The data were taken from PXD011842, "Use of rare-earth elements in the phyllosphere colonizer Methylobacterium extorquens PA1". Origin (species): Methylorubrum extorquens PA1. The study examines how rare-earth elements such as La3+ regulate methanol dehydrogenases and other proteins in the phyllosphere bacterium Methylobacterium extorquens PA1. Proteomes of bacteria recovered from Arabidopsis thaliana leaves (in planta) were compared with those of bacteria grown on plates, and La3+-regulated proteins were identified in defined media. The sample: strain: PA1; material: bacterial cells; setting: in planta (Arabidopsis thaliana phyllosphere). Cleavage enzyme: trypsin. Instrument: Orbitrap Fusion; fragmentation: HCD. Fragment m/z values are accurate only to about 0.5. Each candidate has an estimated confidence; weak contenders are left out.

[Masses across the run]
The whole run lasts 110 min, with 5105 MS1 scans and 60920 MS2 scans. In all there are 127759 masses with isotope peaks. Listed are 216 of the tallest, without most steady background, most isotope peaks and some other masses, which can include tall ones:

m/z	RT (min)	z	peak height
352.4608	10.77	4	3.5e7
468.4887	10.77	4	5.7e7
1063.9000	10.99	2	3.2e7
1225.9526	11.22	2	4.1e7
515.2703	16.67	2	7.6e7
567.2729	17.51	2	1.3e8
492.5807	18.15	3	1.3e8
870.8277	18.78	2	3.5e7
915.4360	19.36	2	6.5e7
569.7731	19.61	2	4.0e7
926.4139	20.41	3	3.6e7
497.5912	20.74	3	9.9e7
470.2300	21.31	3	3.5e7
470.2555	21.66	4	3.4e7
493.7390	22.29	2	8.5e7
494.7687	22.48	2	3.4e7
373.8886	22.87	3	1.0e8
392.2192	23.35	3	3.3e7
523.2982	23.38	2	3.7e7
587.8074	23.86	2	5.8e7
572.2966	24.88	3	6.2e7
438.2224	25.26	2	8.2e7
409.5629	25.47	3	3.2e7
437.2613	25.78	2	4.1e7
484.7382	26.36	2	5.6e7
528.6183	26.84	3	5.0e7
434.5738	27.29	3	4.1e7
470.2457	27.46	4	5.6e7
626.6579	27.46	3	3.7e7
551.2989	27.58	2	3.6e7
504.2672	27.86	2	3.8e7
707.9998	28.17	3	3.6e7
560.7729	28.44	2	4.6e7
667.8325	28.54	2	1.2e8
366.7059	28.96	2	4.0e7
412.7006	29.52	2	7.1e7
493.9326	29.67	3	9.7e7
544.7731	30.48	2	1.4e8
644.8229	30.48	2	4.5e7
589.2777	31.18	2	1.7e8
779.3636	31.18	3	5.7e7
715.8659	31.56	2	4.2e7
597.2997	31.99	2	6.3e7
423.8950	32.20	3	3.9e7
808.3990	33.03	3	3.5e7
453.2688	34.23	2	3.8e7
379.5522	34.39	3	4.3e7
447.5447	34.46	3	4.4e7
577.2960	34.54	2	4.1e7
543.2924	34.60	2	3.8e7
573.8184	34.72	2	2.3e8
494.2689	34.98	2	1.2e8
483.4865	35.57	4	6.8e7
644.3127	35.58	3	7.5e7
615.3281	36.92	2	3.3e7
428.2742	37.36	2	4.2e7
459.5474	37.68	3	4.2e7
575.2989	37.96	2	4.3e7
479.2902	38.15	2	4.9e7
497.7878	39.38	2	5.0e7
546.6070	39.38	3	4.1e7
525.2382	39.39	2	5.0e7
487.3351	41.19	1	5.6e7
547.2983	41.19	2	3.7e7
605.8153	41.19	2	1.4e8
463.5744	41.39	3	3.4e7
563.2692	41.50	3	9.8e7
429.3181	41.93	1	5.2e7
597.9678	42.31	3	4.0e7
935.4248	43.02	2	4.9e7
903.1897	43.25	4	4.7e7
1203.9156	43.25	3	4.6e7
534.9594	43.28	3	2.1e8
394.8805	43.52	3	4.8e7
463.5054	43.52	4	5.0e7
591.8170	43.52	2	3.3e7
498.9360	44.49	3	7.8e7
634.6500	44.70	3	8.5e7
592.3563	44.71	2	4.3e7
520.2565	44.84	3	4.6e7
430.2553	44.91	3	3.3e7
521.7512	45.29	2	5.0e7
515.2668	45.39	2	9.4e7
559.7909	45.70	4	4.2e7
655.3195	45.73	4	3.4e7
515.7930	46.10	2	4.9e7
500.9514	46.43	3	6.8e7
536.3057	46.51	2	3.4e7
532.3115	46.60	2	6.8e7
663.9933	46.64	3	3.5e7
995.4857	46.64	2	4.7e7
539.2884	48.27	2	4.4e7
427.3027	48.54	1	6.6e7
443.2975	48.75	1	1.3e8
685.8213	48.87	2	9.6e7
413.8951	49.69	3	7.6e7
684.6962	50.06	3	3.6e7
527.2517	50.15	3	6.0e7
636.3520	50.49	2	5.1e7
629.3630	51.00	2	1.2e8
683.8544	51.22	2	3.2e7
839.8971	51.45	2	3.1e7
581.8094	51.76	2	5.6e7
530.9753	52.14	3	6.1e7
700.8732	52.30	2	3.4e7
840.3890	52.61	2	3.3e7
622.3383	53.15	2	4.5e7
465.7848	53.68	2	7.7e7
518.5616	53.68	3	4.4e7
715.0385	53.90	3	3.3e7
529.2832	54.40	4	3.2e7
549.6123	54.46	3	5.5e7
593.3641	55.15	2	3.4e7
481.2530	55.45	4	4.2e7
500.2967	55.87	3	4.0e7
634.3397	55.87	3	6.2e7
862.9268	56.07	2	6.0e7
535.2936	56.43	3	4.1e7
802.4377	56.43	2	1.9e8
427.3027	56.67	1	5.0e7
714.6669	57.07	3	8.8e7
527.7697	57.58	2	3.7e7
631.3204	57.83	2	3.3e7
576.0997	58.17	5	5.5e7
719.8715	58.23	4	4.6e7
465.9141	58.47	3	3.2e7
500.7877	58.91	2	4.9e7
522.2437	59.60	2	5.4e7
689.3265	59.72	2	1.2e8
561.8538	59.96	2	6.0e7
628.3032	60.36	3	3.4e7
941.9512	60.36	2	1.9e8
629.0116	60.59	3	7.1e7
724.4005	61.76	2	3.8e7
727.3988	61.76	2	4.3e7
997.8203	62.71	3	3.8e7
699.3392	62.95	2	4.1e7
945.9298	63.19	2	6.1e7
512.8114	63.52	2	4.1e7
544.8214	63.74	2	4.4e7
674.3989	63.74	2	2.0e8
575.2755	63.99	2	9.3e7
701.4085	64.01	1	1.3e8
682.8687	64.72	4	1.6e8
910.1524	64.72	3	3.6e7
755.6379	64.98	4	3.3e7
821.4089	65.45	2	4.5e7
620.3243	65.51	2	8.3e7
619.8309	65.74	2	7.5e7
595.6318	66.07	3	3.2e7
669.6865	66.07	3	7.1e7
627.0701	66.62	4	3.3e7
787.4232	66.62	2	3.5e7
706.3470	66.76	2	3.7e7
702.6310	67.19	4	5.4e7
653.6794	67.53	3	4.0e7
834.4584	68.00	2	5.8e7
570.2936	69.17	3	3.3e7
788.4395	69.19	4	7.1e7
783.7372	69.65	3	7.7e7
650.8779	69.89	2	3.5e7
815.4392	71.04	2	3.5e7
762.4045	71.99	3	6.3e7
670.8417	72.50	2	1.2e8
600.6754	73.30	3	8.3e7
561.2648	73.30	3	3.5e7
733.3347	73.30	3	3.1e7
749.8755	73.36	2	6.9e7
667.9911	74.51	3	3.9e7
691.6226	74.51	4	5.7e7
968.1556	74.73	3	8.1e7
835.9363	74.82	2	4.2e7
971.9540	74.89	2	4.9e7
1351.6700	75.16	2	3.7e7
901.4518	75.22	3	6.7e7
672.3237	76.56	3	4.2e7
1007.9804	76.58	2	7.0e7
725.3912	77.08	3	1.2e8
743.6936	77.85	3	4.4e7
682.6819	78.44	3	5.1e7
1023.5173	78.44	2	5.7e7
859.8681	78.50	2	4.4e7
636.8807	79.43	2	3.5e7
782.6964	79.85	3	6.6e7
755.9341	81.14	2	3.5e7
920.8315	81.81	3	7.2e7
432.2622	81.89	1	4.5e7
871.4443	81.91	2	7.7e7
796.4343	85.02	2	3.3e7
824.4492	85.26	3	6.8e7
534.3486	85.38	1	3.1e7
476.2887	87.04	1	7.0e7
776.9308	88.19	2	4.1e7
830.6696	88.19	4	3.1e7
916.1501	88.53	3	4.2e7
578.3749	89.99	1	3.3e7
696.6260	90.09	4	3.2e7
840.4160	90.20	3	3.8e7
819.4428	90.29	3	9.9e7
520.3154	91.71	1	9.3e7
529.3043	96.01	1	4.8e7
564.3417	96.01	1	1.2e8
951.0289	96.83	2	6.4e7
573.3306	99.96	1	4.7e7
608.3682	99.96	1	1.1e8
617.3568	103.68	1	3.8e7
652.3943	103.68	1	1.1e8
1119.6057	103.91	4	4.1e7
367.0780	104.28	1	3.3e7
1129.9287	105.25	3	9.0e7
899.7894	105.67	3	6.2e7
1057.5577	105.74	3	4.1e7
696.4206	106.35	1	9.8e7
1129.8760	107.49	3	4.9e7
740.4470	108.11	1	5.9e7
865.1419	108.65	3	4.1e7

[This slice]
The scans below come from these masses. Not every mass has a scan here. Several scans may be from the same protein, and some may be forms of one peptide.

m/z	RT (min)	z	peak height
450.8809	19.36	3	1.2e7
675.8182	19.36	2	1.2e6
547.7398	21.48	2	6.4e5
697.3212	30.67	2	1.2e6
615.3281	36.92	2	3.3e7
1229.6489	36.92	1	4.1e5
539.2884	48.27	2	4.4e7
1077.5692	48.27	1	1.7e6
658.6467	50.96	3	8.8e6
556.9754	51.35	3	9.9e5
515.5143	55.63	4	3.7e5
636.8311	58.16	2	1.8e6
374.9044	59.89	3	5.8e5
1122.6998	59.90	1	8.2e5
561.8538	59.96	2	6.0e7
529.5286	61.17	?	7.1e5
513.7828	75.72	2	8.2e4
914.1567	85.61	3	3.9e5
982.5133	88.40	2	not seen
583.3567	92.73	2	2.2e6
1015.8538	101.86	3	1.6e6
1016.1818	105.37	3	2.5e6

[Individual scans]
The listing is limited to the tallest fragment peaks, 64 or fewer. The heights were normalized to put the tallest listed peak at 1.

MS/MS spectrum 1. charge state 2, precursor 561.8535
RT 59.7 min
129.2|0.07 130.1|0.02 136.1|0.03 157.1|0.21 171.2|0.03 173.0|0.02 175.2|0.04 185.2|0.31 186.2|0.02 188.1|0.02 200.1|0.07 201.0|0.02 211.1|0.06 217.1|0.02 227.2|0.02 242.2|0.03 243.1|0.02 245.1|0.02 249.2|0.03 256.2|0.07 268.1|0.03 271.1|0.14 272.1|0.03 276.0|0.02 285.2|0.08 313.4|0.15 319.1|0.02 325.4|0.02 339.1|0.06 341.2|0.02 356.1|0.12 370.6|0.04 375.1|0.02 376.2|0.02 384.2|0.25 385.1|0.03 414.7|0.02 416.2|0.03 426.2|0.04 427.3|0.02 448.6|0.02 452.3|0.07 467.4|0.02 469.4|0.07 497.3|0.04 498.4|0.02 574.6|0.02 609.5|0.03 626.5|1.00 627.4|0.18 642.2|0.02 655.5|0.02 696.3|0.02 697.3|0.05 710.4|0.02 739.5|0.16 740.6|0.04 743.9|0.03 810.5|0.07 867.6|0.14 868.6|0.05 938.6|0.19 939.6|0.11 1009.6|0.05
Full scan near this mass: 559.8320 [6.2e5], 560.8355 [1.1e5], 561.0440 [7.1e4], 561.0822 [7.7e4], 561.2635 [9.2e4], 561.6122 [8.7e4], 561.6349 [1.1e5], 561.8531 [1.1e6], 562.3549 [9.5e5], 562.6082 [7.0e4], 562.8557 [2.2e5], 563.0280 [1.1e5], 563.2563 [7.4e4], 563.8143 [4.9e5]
Matched peaks:
y1+ +R: 175.2
y3+ +IQ: 416.2
y5+ +PL: 626.5
y6+ +I: 739.5
y7+ +A: 810.5
y8+ +G: 867.6
y9+ +A: 938.6
y10+ +A: 1009.6
b2+ +IA: 185.2
b3+ +A: 256.2
b4+ +G: 313.4
b5+ +A: 384.2
b6+ +I: 497.3
y1-H2O+ or a2+: 157.1
b5+ 13C: 385.1
b6+ 13C: 498.4
y5+ 13C: 627.4
y6+ 13C: 740.6
y8+ 13C: 868.6
y9+ 13C: 939.6
Interpretation: IAAGAIPLIQR (prob. 99%)
From: DUF4142 domain-containing protein (TK0001_1768, A0A2N9AMJ2, Methylorubrum extorquens)

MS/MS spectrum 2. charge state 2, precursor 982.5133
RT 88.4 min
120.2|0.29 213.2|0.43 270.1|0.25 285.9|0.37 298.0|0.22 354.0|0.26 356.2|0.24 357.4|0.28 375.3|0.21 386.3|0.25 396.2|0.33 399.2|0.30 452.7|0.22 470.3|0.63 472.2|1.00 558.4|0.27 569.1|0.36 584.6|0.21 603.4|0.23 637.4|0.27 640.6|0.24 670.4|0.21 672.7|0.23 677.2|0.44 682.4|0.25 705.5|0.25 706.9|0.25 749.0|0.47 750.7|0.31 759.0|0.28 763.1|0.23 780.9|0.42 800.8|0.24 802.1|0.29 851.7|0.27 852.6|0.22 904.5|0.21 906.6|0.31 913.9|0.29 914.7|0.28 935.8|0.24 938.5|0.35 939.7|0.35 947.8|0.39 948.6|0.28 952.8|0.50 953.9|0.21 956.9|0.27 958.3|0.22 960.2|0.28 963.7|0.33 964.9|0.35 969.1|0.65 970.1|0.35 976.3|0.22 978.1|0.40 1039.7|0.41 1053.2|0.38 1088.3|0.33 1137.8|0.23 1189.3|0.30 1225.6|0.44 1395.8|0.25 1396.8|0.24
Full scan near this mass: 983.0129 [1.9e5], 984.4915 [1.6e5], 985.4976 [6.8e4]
Matched peaks:
y3+ +SLR: 375.3
y4+ +P: 472.2
y5+ +M: 603.4
y6+ +F: 750.7
y7+ +T: 851.7
y8+ +S: 938.5
y9+ +T: 1039.7
y11+ +DA: 1225.6
y13+ +GL: 1395.8
b2+ +LV: 213.2
b4+ +EG: 399.2
b6+ +VA: 569.1
y2-H2O+: 270.1
imm(F): 120.2
y13+ 13C: 1396.8
Interpretation: LVEGVAGLDATSTFMPSLR (prob. 98%)
From: Uncharacterized protein (BK022_08715, A0A1S1P763, Methylorubrum extorquens)

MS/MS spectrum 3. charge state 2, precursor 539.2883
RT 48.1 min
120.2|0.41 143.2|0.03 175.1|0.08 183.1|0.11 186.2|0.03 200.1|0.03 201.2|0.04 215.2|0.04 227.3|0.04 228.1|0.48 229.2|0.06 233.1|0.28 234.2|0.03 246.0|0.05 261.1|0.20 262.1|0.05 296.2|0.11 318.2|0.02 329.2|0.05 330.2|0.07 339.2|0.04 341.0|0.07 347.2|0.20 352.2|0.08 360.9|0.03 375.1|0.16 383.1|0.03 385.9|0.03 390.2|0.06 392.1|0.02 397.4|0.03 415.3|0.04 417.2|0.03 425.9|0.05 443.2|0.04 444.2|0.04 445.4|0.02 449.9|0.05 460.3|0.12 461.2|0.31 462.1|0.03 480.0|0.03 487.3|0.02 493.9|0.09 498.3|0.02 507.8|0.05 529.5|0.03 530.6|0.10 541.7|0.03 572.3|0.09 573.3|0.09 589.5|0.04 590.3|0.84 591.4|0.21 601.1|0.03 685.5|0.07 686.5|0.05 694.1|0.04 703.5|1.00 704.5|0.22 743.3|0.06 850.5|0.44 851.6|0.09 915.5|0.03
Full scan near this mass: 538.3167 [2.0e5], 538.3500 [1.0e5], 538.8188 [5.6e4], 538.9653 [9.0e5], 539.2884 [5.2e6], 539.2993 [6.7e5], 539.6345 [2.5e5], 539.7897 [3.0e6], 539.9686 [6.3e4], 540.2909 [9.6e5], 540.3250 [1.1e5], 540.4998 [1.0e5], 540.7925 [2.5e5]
Matched peaks:
y1+ +R: 175.1
y2+ +A: 246.0
y3+ +T: 347.2
y4+ +N: 461.2
y5+ +E: 590.3
y6+ +L: 703.5
y6++: 352.2
y7+ +F: 850.5
b3+ +GGL: 228.1
b4+ +F: 375.1
y3-H2O+: 329.2
y3-NH3+: 330.2
y4-H2O+: 443.2
y5-H2O+: 572.3
y6-H2O+: 685.5
a3+: 200.1
a5+: 460.3
p-H2O++: 530.6
imm(F): 120.2
y4+ 13C: 462.1
y5+ 13C: 591.4
y6+ 13C: 704.5
y7+ 13C: 851.6
Interpretation: GGLFLENTAR (prob. 99%)
From: DUF4142 domain-containing protein (TK0001_1768, A0A2N9AMJ2, Methylorubrum extorquens)

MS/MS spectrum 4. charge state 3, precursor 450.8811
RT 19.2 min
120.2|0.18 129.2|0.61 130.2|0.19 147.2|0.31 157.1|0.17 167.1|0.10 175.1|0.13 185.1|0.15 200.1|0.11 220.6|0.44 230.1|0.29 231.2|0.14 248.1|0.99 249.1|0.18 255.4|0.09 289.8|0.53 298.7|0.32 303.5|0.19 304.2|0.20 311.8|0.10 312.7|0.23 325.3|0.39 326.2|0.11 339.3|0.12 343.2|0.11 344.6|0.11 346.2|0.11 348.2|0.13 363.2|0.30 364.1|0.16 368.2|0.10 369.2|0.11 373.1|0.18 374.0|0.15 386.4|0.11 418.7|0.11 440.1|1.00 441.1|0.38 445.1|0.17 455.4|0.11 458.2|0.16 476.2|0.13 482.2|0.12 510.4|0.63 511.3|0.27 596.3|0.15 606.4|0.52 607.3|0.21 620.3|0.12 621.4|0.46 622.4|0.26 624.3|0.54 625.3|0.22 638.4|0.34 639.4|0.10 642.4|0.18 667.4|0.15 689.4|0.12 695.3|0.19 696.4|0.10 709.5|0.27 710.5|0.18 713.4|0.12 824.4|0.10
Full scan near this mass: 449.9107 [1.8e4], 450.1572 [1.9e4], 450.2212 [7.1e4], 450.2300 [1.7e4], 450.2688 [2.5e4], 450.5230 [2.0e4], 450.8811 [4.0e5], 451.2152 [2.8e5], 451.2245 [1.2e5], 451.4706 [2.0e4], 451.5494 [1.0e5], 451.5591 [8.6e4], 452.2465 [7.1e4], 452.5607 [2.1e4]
Matched peaks:
y1+ +K: 147.2
y2+ +T: 248.1
y3+ +D: 363.2
y4+ +F: 510.4
y5+ +Q: 638.4
y6+ +A: 709.5
b3+ +EGR: 343.2
b4+ +D: 458.2
b6+ +PS: 642.4
b7+ +A: 713.4
y1-H2O+: 129.2
y5-H2O+: 620.3
b6-H2O+: 624.3
y3-NH3+ or y6-H2O++: 346.2
p-H2O+++: 445.1
imm(F): 120.2
y4+ 13C: 511.3
b6-H2O+ 13C: 625.3
y5+ 13C: 639.4
Interpretation: EGRDPSAQFDTK (prob. 99%)
From: Calcium-binding protein (BK022_23695, A0A1S1NVS5, Methylorubrum extorquens)

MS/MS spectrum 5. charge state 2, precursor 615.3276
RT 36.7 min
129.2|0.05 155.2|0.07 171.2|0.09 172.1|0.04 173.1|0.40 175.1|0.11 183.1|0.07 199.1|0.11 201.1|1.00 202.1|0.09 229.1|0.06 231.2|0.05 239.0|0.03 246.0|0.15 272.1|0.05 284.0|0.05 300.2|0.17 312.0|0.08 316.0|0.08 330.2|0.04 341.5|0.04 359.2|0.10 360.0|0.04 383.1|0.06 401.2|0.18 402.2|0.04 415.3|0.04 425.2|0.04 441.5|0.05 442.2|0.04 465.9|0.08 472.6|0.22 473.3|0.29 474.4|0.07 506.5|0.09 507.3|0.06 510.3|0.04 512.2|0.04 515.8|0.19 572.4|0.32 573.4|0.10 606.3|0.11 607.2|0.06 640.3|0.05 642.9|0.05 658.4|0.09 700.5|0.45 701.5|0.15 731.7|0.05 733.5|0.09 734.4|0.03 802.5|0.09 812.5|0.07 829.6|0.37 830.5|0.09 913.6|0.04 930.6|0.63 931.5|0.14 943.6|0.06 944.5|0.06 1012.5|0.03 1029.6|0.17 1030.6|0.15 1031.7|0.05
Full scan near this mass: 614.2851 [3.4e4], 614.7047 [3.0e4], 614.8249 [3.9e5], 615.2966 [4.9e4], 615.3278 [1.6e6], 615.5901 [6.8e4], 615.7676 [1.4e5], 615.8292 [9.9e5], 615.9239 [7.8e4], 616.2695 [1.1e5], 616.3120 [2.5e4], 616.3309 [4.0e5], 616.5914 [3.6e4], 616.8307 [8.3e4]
Matched peaks:
y1+ +R: 175.1
y3+ +LA: 359.2
y4+ +N: 473.3
y5+ +V: 572.4
y6+ +Q: 700.5
y7+ +E: 829.6
y7++: 415.3
y8+ +T: 930.6
y8++: 465.9
y9+ +V: 1029.6
b2+ +AE: 201.1
b3+ +V: 300.2
b4+ +T: 401.2
b6+ +EQ: 658.4
y2-NH3+: 229.1
y7-NH3+: 812.5
y9-NH3+: 1012.5
y9-H2O++: 506.5
b2-H2O+: 183.1
b5-H2O+: 512.2
b6-H2O+: 640.3
a2+: 173.1
a3+: 272.1
p-H2O++: 606.3
b4+ 13C: 402.2
y4+ 13C: 474.4
y5+ 13C: 573.4
y6+ 13C: 701.5
y7+ 13C: 830.5
y8+ 13C: 931.5
Interpretation: AEVTEQVNLAR (prob. 99%)
From: DUF4142 domain-containing protein (TK0001_1768, A0A2N9AMJ2, Methylorubrum extorquens)

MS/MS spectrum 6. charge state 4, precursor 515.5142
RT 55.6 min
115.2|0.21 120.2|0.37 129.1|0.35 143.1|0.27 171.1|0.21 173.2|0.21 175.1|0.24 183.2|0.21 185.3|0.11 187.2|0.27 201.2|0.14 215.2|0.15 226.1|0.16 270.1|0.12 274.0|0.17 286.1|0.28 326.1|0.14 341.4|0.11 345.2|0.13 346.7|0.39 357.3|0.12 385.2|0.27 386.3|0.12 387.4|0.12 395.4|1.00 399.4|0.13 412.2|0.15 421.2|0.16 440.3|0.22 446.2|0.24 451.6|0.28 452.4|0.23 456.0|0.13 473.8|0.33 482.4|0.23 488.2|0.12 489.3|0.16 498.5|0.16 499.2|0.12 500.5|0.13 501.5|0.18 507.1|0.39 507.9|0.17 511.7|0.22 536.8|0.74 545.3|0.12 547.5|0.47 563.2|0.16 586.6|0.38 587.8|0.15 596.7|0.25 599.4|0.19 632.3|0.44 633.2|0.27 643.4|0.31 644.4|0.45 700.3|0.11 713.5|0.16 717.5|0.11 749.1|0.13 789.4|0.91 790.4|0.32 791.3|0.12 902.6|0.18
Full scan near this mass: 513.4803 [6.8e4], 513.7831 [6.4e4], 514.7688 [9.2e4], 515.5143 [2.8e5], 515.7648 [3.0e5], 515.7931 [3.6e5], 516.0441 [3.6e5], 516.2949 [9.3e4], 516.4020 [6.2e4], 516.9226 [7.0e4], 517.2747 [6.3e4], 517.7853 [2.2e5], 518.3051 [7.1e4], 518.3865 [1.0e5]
Matched peaks:
y1+ +R: 175.1
y3+ +QH: 440.3
y5++ +HD: 346.7
y6+ +P: 789.4
y6++: 395.4
y7+ +L: 902.6
y8++ +V: 501.5
y9++ +A: 536.8
y10++ +V: 586.6
y12++ +ID: 700.3
y13++ +P: 749.1
b2+ +AA: 143.1
b6+: 563.2
b6-H2O+: 545.3
a2+: 115.2
imm(F): 120.2
y6+ 13C: 790.4
Interpretation: AAFGSEPIDVAVLPHDQHR (prob. 99%)
From: Phosphoserine phosphatase (TK0001_3148, A0A2N9ARG1, Methylorubrum extorquens)

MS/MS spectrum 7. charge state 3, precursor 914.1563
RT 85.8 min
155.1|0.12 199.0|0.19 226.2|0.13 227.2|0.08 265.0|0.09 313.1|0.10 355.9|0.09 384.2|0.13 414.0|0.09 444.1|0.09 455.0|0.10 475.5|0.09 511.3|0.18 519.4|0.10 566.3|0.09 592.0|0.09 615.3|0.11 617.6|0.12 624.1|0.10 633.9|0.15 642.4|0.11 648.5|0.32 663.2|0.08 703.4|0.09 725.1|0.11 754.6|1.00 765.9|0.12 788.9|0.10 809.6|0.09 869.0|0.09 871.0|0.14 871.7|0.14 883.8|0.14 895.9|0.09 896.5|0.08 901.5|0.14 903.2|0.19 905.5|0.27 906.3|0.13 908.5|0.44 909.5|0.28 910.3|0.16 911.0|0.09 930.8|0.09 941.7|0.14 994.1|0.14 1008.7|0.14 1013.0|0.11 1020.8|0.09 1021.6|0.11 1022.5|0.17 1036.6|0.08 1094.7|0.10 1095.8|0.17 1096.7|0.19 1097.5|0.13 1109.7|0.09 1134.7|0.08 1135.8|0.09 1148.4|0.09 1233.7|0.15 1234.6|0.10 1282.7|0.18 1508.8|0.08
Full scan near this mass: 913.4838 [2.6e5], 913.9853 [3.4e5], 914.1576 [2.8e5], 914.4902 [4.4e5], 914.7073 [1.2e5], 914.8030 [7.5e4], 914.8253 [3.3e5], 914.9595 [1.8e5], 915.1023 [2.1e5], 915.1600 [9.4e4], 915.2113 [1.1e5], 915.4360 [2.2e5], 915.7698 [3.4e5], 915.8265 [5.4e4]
Matched peaks:
y9+: 941.7
y12+ +PDE: 1282.7
y15++ +PGA: 754.6
b9++: 455.0
b10+ +L: 1021.6
b10++: 511.3
b11+ +L: 1134.7
b12+ +V: 1233.7
b12++: 617.6
b12+ 13C: 1234.6
Interpretation: TLHGEVAAELLVPGAPDEAPALTEALR (prob. 90%)
From: Phosphoserine phosphatase (TK0001_3148, A0A2N9ARG1, Methylorubrum extorquens)

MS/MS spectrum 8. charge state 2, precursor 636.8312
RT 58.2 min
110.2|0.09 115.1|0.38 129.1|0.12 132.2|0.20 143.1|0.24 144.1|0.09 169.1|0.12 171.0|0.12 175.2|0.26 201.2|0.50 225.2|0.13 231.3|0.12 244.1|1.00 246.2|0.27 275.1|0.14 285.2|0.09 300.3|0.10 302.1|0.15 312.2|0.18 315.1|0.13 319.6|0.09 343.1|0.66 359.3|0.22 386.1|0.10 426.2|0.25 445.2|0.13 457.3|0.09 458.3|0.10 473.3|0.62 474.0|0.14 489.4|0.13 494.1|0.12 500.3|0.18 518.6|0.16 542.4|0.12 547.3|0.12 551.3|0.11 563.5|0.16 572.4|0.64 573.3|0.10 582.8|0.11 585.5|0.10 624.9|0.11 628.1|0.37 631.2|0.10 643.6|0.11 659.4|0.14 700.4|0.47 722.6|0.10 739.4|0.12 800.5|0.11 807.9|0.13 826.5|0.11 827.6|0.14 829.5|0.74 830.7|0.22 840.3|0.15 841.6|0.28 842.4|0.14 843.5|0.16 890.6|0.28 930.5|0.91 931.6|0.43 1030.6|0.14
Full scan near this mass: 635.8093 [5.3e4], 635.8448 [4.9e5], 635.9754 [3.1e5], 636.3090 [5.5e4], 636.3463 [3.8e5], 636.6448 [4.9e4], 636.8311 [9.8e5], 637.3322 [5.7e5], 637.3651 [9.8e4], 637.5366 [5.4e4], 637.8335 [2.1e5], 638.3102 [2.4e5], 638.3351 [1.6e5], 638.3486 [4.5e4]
Against scan 5, the neutral mass is about 43.01 Da heavier. Shared peaks include that scan's y1+, y3+, y4+, y5+, y6+, y7+ and y8+. Shifted by that mass: scan 5's b2+ to 244.1, b3+ to 343.1.
Matched peaks:
y1+ +R: 175.2
y2+ +A: 246.2
y3+ +L: 359.3
y4+ +N: 473.3
y5+ +V: 572.4
y6+ +Q: 700.4
y7+ +E: 829.5
y8+ +T: 930.5
b1+ +(carb)-A: 115.1
b2+ +E: 244.1
b3+ +V: 343.1
b7+: 800.5
b4-H2O+: 426.2
a3+: 315.1
p-H2O++: 628.1
y7+ 13C: 830.7
y8+ 13C: 931.6
Interpretation: (carb)-AEVTEQVNLAR (prob. 85%)
From: DUF4142 domain-containing protein (TK0001_1768, A0A2N9AMJ2, Methylorubrum extorquens)

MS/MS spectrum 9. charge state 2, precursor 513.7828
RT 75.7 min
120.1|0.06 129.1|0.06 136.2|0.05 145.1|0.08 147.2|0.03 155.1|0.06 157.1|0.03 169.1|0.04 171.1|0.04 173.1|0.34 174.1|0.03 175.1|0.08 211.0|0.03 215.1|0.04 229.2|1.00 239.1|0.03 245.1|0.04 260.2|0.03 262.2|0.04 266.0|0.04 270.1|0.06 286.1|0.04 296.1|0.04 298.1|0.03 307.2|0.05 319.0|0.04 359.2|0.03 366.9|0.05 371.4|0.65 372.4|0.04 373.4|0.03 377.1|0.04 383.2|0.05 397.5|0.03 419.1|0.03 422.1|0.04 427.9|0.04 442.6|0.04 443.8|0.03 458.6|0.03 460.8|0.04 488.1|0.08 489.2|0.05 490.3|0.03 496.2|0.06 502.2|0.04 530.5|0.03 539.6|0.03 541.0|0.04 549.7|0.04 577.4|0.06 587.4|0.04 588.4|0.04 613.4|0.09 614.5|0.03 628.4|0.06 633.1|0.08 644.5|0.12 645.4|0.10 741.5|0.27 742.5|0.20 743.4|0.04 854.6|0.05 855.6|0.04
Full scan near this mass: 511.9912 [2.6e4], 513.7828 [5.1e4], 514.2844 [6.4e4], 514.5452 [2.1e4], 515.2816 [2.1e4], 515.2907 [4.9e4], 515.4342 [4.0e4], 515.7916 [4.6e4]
Matched peaks:
y1+ +R: 175.1
y6+: 644.5
y7+ +P: 741.5
y7++: 371.4
b2+ +LD: 229.2
b3+ +G: 286.1
b4+ +P: 383.2
y1-H2O+: 157.1
Interpretation: LDGPEIGAVR (prob. 30%)
From: Carbon-nitrogen hydrolase family protein (KEC54_06590, A0AAX3WI60, Methylorubrum extorquens), if the peptide is right

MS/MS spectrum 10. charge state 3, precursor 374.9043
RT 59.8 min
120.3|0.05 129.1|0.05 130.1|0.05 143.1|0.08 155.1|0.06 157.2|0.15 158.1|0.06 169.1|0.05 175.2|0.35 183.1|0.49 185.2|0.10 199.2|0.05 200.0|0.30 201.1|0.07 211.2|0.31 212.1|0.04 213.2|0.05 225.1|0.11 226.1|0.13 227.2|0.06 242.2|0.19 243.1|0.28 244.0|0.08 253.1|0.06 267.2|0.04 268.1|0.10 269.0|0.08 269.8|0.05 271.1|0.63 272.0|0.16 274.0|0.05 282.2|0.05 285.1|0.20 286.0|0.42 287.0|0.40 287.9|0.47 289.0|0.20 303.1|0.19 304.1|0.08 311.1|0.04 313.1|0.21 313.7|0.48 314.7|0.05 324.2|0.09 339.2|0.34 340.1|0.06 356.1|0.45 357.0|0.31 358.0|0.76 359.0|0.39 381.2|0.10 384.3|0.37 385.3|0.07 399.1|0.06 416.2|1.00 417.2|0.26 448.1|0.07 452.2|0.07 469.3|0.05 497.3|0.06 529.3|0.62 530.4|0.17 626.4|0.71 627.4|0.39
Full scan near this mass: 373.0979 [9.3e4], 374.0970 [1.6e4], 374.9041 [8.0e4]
The same neutral mass as scan 1, at another charge and at about the same time. Recurring here: scan 1's b2+, b4+, b5+, b6+, y1+, y3+ and y5+.
Matched peaks:
y1+ +R: 175.2
y2+ +Q: 303.1
y3+ +I: 416.2
y4+ +L: 529.3
y5+ +P: 626.4
y5++: 313.7
b2+ +IA: 185.2
b4+ +AG: 313.1
b5+ +A: 384.3
b6+ +I: 497.3
y2-H2O+ or a4+: 285.1
b5+ 13C: 385.3
y3+ 13C: 417.2
y4+ 13C: 530.4
y5+ 13C: 627.4
Interpretation: IAAGAIPLIQR (prob. 99%)
From: DUF4142 domain-containing protein (TK0001_1768, A0A2N9AMJ2, Methylorubrum extorquens)

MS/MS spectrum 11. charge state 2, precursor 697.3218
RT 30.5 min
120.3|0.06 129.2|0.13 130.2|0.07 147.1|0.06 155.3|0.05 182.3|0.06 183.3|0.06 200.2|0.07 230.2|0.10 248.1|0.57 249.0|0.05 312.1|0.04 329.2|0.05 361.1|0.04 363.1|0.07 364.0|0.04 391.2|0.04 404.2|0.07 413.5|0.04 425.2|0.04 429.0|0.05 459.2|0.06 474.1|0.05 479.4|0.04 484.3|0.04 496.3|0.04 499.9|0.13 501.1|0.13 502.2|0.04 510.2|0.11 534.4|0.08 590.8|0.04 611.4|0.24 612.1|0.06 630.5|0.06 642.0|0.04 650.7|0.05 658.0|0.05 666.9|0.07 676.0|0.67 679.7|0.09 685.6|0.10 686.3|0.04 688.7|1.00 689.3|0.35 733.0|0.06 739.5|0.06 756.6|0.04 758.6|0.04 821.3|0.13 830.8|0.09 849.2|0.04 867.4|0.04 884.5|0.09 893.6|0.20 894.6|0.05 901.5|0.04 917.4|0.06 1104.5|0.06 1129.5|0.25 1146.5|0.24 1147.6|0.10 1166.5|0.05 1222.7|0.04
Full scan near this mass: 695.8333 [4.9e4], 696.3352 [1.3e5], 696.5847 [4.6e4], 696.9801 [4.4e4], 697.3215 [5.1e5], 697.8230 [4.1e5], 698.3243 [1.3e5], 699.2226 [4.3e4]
Relative to scan 4, the neutral mass is about 43.01 Da heavier. Recurring here: that scan's y1+, y2+, y3+ and y4+. Moved by the same mass: scan 4's b6+ to 685.6.
Matched peaks:
y1+ +K: 147.1
y2+ +T: 248.1
y3+ +D: 363.1
y4+ +F: 510.2
y8+: 893.6
y11++ +GRD: 611.4
b2+ +(carb)-EG: 230.2
b6+: 685.6
b8+ +AQ: 884.5
b10+ +FD: 1146.5
y1-H2O+: 129.2
b4-NH3+: 484.3
b7-NH3+: 739.5
b8-NH3+: 867.4
b10-NH3+: 1129.5
p-H2O++: 688.7
imm(F): 120.3
y8+ 13C: 894.6
b10+ 13C: 1147.6
Interpretation: (carb)-EGRDPSAQFDTK (prob. 80%)
From: Calcium-binding protein (BK022_23695, A0A1S1NVS5, Methylorubrum extorquens), if the peptide is right

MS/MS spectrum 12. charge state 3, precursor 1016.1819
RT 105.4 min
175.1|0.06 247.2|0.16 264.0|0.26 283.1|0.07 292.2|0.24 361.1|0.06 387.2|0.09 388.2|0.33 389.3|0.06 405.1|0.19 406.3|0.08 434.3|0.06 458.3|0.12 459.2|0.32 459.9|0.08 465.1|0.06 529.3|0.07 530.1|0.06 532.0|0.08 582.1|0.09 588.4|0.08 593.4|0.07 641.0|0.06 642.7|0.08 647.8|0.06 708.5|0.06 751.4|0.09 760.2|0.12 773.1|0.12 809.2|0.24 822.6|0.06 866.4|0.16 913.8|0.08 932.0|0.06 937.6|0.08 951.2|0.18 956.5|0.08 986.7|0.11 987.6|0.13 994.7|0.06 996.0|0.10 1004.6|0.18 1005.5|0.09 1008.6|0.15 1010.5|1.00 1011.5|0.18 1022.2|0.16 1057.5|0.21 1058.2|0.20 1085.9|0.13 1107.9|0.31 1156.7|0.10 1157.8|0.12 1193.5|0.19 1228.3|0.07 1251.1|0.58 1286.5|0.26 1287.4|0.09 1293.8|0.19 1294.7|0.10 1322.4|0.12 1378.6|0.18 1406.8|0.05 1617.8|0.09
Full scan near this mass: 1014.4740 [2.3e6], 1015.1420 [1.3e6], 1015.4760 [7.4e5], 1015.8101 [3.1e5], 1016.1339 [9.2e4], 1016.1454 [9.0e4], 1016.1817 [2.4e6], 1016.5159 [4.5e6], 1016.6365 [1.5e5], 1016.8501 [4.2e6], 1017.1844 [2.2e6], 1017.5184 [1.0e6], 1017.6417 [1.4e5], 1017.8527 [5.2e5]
Matched peaks:
y1+ +R: 175.1
y3+ +EG: 361.1
y6+ +GAV: 588.4
y7+ +Y: 751.4
y10+ +YLE: 1156.7
y11+ +H: 1293.8
y12+ +L: 1406.8
y14++ +PL: 809.2
y15++ +N: 866.4
y17++ +GL: 951.2
y19++ +AA: 1022.2
y23++: 1193.5
y25++ +AN(deam): 1286.5
y27++ +LA: 1378.6
b2+ +QY: 292.2
b3+ +L: 405.1
b10+: 1004.6
b3-H2O+: 387.2
b3-NH3+: 388.2
b4-H2O+: 458.3
b4-NH3+: 459.2
b5-H2O+: 529.3
b10-NH3+: 987.6
y18++ or b10-H2O+: 986.7
b11-H2O+ or y20++: 1057.5
p-H2O+++: 1010.5
b3-NH3+ 13C: 389.3
b10+ 13C: 1005.5
y11+ 13C: 1294.7
Interpretation: QYLAAN(deam)GDVAAAGLNPLLHYLEYGAVEGR (prob. 25%); else QYLAANGDVAAAGLN(deam)PLLHYLEYGAVEGR (prob. 10%)
From: Calcium-binding protein (BK022_23695, A0A1S1NVS5, Methylorubrum extorquens), if the peptide is right

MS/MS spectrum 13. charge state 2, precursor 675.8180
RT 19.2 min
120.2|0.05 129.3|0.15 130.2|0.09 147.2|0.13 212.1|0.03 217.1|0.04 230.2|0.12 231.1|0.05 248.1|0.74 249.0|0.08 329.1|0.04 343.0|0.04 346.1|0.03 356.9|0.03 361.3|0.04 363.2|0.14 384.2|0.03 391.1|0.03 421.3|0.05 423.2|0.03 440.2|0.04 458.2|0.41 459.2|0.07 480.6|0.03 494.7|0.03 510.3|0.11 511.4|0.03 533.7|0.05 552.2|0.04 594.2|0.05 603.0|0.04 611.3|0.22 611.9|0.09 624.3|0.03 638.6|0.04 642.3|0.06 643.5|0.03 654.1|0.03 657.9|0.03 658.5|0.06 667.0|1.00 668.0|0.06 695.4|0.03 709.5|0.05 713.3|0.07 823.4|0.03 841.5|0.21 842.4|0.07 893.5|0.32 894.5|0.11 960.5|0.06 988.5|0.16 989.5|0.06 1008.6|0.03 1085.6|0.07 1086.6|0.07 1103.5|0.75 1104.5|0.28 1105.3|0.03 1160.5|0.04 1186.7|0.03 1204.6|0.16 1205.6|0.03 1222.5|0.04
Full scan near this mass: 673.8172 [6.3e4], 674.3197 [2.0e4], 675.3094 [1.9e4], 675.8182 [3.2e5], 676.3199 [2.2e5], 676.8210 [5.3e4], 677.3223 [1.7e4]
The same neutral mass as scan 4, in a different charge state and at about the same time. Shared peaks include that scan's b4+, b6+, b7+, y1+, y2+, y3+, y4+ and y6+.
Matched peaks:
y1+ +K: 147.2
y2+ +T: 248.1
y3+ +D: 363.2
y4+ +F: 510.3
y6+ +AQ: 709.5
y8+ +PS: 893.5
y9+ +D: 1008.6
y11++ +GR: 611.3
b4+: 458.2
b6+ +PS: 642.3
b7+ +A: 713.3
b8+ +Q: 841.5
b9+ +F: 988.5
b10+ +D: 1103.5
y1-H2O+: 129.3
y2-H2O+: 230.2
b4-H2O+: 440.2
b6-H2O+: 624.3
b7-H2O+: 695.4
b8-H2O+: 823.4
b10-H2O+: 1085.6
b11-H2O+: 1186.7
a9+: 960.5
b11+ or y11-NH3+: 1204.6
p-H2O++: 667.0
imm(F): 120.2
b4+ 13C: 459.2
y4+ 13C: 511.4
b6+ 13C: 643.5
b8+ 13C: 842.4
y8+ 13C: 894.5
b9+ 13C: 989.5
b10+ 13C: 1104.5
Interpretation: EGRDPSAQFDTK (prob. 99%)
From: Calcium-binding protein (BK022_23695, A0A1S1NVS5, Methylorubrum extorquens)

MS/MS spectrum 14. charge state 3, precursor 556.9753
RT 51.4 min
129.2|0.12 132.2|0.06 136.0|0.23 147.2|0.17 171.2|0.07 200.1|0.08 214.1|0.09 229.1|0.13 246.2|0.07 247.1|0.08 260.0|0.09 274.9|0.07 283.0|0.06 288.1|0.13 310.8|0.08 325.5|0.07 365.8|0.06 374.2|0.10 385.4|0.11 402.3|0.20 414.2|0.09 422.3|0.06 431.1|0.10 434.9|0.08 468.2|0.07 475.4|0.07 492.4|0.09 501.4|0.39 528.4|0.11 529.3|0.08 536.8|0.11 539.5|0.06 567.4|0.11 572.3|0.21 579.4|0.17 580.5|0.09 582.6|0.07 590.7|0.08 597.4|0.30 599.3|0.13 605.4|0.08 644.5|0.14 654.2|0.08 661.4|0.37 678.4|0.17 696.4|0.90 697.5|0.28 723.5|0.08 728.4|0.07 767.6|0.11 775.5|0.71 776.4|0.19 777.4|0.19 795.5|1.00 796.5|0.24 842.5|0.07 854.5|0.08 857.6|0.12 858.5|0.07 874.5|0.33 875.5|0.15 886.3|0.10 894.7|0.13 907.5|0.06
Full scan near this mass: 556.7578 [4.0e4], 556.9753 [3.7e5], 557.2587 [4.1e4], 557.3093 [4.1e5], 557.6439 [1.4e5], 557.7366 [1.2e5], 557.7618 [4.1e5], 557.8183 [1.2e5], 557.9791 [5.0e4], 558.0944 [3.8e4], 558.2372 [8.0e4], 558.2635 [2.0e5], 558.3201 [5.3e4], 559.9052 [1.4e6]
Matched peaks:
y1+ +K: 147.2
y2+ +V: 246.2
y4+ +GV: 402.3
y5+ +V: 501.4
y6+ +C(cam): 661.4
y7+ +N: 775.5
b4+: 468.2
b8+: 894.7
y1-H2O+: 129.2
y7+ 13C: 776.4
Interpretation: DVRPDVVLNC(cam)VGVVK (prob. 90%); else DVRPDVLVNC(cam)VGVVK (prob. 5%)
From: dTDP-4-dehydrorhamnose reductase (TK0001_1611, A0A2N9ALN2, Methylorubrum extorquens)

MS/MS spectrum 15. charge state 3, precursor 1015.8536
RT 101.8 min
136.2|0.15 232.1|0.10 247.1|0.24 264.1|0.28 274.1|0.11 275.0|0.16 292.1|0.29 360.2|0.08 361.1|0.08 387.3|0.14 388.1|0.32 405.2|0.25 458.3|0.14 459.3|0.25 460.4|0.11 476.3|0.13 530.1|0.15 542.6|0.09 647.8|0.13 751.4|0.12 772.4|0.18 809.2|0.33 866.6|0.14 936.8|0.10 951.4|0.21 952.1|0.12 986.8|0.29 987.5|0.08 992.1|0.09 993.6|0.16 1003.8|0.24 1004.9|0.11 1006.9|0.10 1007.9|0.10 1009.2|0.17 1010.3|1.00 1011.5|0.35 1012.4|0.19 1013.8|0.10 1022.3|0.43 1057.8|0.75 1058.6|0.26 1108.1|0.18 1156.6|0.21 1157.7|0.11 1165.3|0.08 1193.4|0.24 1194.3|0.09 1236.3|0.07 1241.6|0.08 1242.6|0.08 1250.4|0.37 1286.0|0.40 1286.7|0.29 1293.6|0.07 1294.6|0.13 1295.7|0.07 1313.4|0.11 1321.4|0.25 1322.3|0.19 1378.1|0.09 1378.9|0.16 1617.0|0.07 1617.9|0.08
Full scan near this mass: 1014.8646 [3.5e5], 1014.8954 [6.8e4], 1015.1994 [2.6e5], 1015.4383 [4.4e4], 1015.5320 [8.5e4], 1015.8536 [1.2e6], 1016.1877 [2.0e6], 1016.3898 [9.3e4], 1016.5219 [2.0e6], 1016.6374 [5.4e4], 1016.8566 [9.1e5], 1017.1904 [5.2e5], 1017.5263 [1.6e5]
Matched peaks:
y2+ +GR: 232.1
y3+ +E: 361.1
y7+: 751.4
y9+ +LE: 993.6
y10+ +Y: 1156.6
y14+: 1617.0
y14++: 809.2
y17++ +GLN: 951.4
y18++ +A: 986.8
y19++ +A: 1022.3
y20++ +A: 1057.8
y23++ +GDV: 1193.4
y24++ +N: 1250.4
y25++ +A: 1286.0
y26++ +A: 1321.4
y27++ +L: 1378.1
b2+ +QY: 292.1
b3+ +L: 405.2
b4+ +A: 476.3
b3-H2O+: 387.3
b3-NH3+: 388.1
b4-H2O+: 458.3
b4-NH3+: 459.3
a2+: 264.1
b2-H2O+ or b5++: 274.1
b19-H2O++ or b19-NH3++: 936.8
p-H2O+++: 1010.3
imm(Y): 136.2
y10+ 13C: 1157.7
y14+ 13C: 1617.9
Interpretation: QYLAANGDVAAAGLNPLLHYLEYGAVEGR (prob. 99%)
From: Calcium-binding protein (BK022_23695, A0A1S1NVS5, Methylorubrum extorquens)

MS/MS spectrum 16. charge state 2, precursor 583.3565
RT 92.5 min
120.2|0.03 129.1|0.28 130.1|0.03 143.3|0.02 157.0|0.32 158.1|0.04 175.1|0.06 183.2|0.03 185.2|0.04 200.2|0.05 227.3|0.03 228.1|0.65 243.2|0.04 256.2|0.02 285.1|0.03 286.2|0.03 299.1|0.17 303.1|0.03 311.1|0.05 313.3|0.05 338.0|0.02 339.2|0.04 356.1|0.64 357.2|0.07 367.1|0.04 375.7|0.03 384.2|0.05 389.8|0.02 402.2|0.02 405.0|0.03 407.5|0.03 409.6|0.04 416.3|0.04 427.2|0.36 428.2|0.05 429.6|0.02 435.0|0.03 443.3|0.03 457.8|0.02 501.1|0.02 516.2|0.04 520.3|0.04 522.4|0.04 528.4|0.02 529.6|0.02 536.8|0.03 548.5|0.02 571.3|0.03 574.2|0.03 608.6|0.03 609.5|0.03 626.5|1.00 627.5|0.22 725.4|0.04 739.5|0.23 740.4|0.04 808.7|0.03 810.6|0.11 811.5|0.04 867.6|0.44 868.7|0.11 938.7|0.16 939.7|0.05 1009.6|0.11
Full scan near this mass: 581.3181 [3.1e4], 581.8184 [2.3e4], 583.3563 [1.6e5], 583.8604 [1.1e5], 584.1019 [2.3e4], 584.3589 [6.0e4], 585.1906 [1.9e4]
Relative to scan 1, the neutral mass is about 43.01 Da heavier. The peaks in common include scan 1's y1+, y3+, y5+, y6+, y7+, y8+, y9+ and y10+. Moved by the same mass: scan 1's b2+ to 228.1, b3+ to 299.1, b4+ to 356.1, b5+ to 427.2.
Matched peaks:
y1+ +R: 175.1
y2+ +Q: 303.1
y3+ +I: 416.3
y5+ +PL: 626.5
y6+ +I: 739.5
y7+ +A: 810.6
y8+ +G: 867.6
y9+ +A: 938.7
y10+ +A: 1009.6
b1+ +(carb)-I: 157.0
b2+ +A: 228.1
b3+ +A: 299.1
b4+ +G: 356.1
b5+ +A: 427.2
y2-H2O+: 285.1
y2-NH3+: 286.2
a1+: 129.1
a2+: 200.2
b4+ 13C: 357.2
b5+ 13C: 428.2
y5+ 13C: 627.5
y6+ 13C: 740.4
y7+ 13C: 811.5
y8+ 13C: 868.7
y9+ 13C: 939.7
Interpretation: (carb)-IAAGAIPLIQR (prob. 90%)
From: DUF4142 domain-containing protein (TK0001_1768, A0A2N9AMJ2, Methylorubrum extorquens)

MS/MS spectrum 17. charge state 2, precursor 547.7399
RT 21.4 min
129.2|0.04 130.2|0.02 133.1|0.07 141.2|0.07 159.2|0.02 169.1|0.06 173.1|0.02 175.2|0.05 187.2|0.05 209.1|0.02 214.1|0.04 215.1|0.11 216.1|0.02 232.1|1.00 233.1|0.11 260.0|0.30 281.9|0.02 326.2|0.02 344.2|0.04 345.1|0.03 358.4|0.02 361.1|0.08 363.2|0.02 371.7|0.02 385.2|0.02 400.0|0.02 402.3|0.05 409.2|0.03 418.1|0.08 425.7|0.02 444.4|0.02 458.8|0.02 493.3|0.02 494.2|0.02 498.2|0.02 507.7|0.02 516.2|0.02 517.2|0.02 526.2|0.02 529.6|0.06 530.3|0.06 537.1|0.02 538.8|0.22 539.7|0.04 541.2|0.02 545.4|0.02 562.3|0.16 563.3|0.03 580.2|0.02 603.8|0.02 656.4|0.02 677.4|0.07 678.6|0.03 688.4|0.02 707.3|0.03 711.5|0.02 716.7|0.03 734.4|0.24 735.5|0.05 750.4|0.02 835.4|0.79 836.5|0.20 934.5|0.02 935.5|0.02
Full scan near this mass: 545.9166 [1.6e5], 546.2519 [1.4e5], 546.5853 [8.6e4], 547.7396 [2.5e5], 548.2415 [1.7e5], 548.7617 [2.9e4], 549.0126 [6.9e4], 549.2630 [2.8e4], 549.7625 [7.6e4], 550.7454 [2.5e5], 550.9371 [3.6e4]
Matched peaks:
y3+ +REG: 361.1
y4+ +G: 418.1
y9+: 835.4
b2+ +MQ: 260.0
b7+: 677.4
b8+ +G: 734.4
y2-H2O+: 187.2
y3-NH3+: 344.2
a2+: 232.1
p-H2O++: 538.8
b8+ 13C: 735.5
y9+ 13C: 836.5
Interpretation: MQATMGGGREG (prob. 80%)
From: DUF4142 domain-containing protein (TK0001_1768, A0A2N9AMJ2, Methylorubrum extorquens), if the peptide is right

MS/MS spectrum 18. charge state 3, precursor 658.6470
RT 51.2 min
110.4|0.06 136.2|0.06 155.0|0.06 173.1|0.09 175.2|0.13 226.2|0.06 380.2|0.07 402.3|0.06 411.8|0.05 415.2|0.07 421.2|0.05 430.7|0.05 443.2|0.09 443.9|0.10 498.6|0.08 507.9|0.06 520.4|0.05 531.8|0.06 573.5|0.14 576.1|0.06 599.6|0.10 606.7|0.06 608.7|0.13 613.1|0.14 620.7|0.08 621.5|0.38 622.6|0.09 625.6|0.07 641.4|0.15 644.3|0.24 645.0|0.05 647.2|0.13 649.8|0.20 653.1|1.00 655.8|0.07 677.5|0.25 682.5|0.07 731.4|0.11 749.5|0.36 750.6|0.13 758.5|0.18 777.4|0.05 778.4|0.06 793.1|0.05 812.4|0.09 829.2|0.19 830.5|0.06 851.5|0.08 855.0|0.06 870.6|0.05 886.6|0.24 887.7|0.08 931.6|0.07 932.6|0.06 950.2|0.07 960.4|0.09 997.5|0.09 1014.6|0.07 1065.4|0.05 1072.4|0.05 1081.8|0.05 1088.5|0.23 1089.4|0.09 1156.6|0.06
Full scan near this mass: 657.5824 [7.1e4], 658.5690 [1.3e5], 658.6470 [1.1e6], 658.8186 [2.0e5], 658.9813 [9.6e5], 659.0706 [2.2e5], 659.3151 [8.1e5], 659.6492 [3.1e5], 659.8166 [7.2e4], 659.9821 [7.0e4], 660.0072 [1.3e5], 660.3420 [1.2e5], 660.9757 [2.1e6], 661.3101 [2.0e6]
Matched peaks: none
Interpretation: unassigned

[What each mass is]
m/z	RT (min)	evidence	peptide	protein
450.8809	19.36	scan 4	EGRDPSAQFDTK	Calcium-binding protein (A0A1S1NVS5)
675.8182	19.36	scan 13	EGRDPSAQFDTK	Calcium-binding protein (A0A1S1NVS5)
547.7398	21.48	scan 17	MQATMGGGREG (uncertain)	DUF4142 domain-containing protein (A0A2N9AMJ2), if the peptide is right
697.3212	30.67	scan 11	(carb)-EGRDPSAQFDTK (uncertain)	Calcium-binding protein (A0A1S1NVS5), if the peptide is right
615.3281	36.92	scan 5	AEVTEQVNLAR	DUF4142 domain-containing protein (A0A2N9AMJ2)
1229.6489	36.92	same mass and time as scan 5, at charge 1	AEVTEQVNLAR	DUF4142 domain-containing protein (A0A2N9AMJ2)
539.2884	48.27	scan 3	GGLFLENTAR	DUF4142 domain-containing protein (A0A2N9AMJ2)
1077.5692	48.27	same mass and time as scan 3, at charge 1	GGLFLENTAR	DUF4142 domain-containing protein (A0A2N9AMJ2)
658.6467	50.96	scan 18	unlabelled	-
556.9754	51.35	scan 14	DVRPDVVLNC(cam)VGVVK	dTDP-4-dehydrorhamnose reductase (A0A2N9ALN2)
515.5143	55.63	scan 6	AAFGSEPIDVAVLPHDQHR	Phosphoserine phosphatase (A0A2N9ARG1)
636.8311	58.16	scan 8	(carb)-AEVTEQVNLAR	DUF4142 domain-containing protein (A0A2N9AMJ2)
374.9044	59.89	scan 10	IAAGAIPLIQR	DUF4142 domain-containing protein (A0A2N9AMJ2)
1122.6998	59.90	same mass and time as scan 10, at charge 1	IAAGAIPLIQR	DUF4142 domain-containing protein (A0A2N9AMJ2)
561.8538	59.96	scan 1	IAAGAIPLIQR	DUF4142 domain-containing protein (A0A2N9AMJ2)
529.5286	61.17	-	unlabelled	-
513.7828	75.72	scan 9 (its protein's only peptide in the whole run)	LDGPEIGAVR (only a guess)	Carbon-nitrogen hydrolase family protein (A0AAX3WI60), if the peptide is right (rests on one peptide)
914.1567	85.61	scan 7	TLHGEVAAELLVPGAPDEAPALTEALR	Phosphoserine phosphatase (A0A2N9ARG1)
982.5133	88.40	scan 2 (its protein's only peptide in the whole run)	LVEGVAGLDATSTFMPSLR	Uncharacterized protein (A0A1S1P763) (rests on one peptide)
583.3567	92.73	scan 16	(carb)-IAAGAIPLIQR	DUF4142 domain-containing protein (A0A2N9AMJ2)
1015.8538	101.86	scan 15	QYLAANGDVAAAGLNPLLHYLEYGAVEGR	Calcium-binding protein (A0A1S1NVS5)
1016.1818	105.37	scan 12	QYLAAN(deam)GDVAAAGLNPLLHYLEYGAVEGR (only a guess)	Calcium-binding protein (A0A1S1NVS5), if the peptide is right

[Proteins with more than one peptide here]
- Scans 1, 3, 5, 8, 10 and 16: 3 peptides of DUF4142 domain-containing protein (TK0001_1768, A0A2N9AMJ2, Methylorubrum extorquens). These scans cover residues 45-54, 71-81 and 197-207 of its 225 residues. Scan 17 may belong here too.
- Scans 4, 13 and 15: 2 peptides of Calcium-binding protein (BK022_23695, A0A1S1NVS5, Methylorubrum extorquens). These scans cover residues 312-352 of its 361 residues. Scans 11 and 12 may belong here too.
- Scans 6 and 7: 2 peptides of Phosphoserine phosphatase (TK0001_3148, A0A2N9ARG1, Methylorubrum extorquens). These scans cover residues 36-81 of its 298 residues.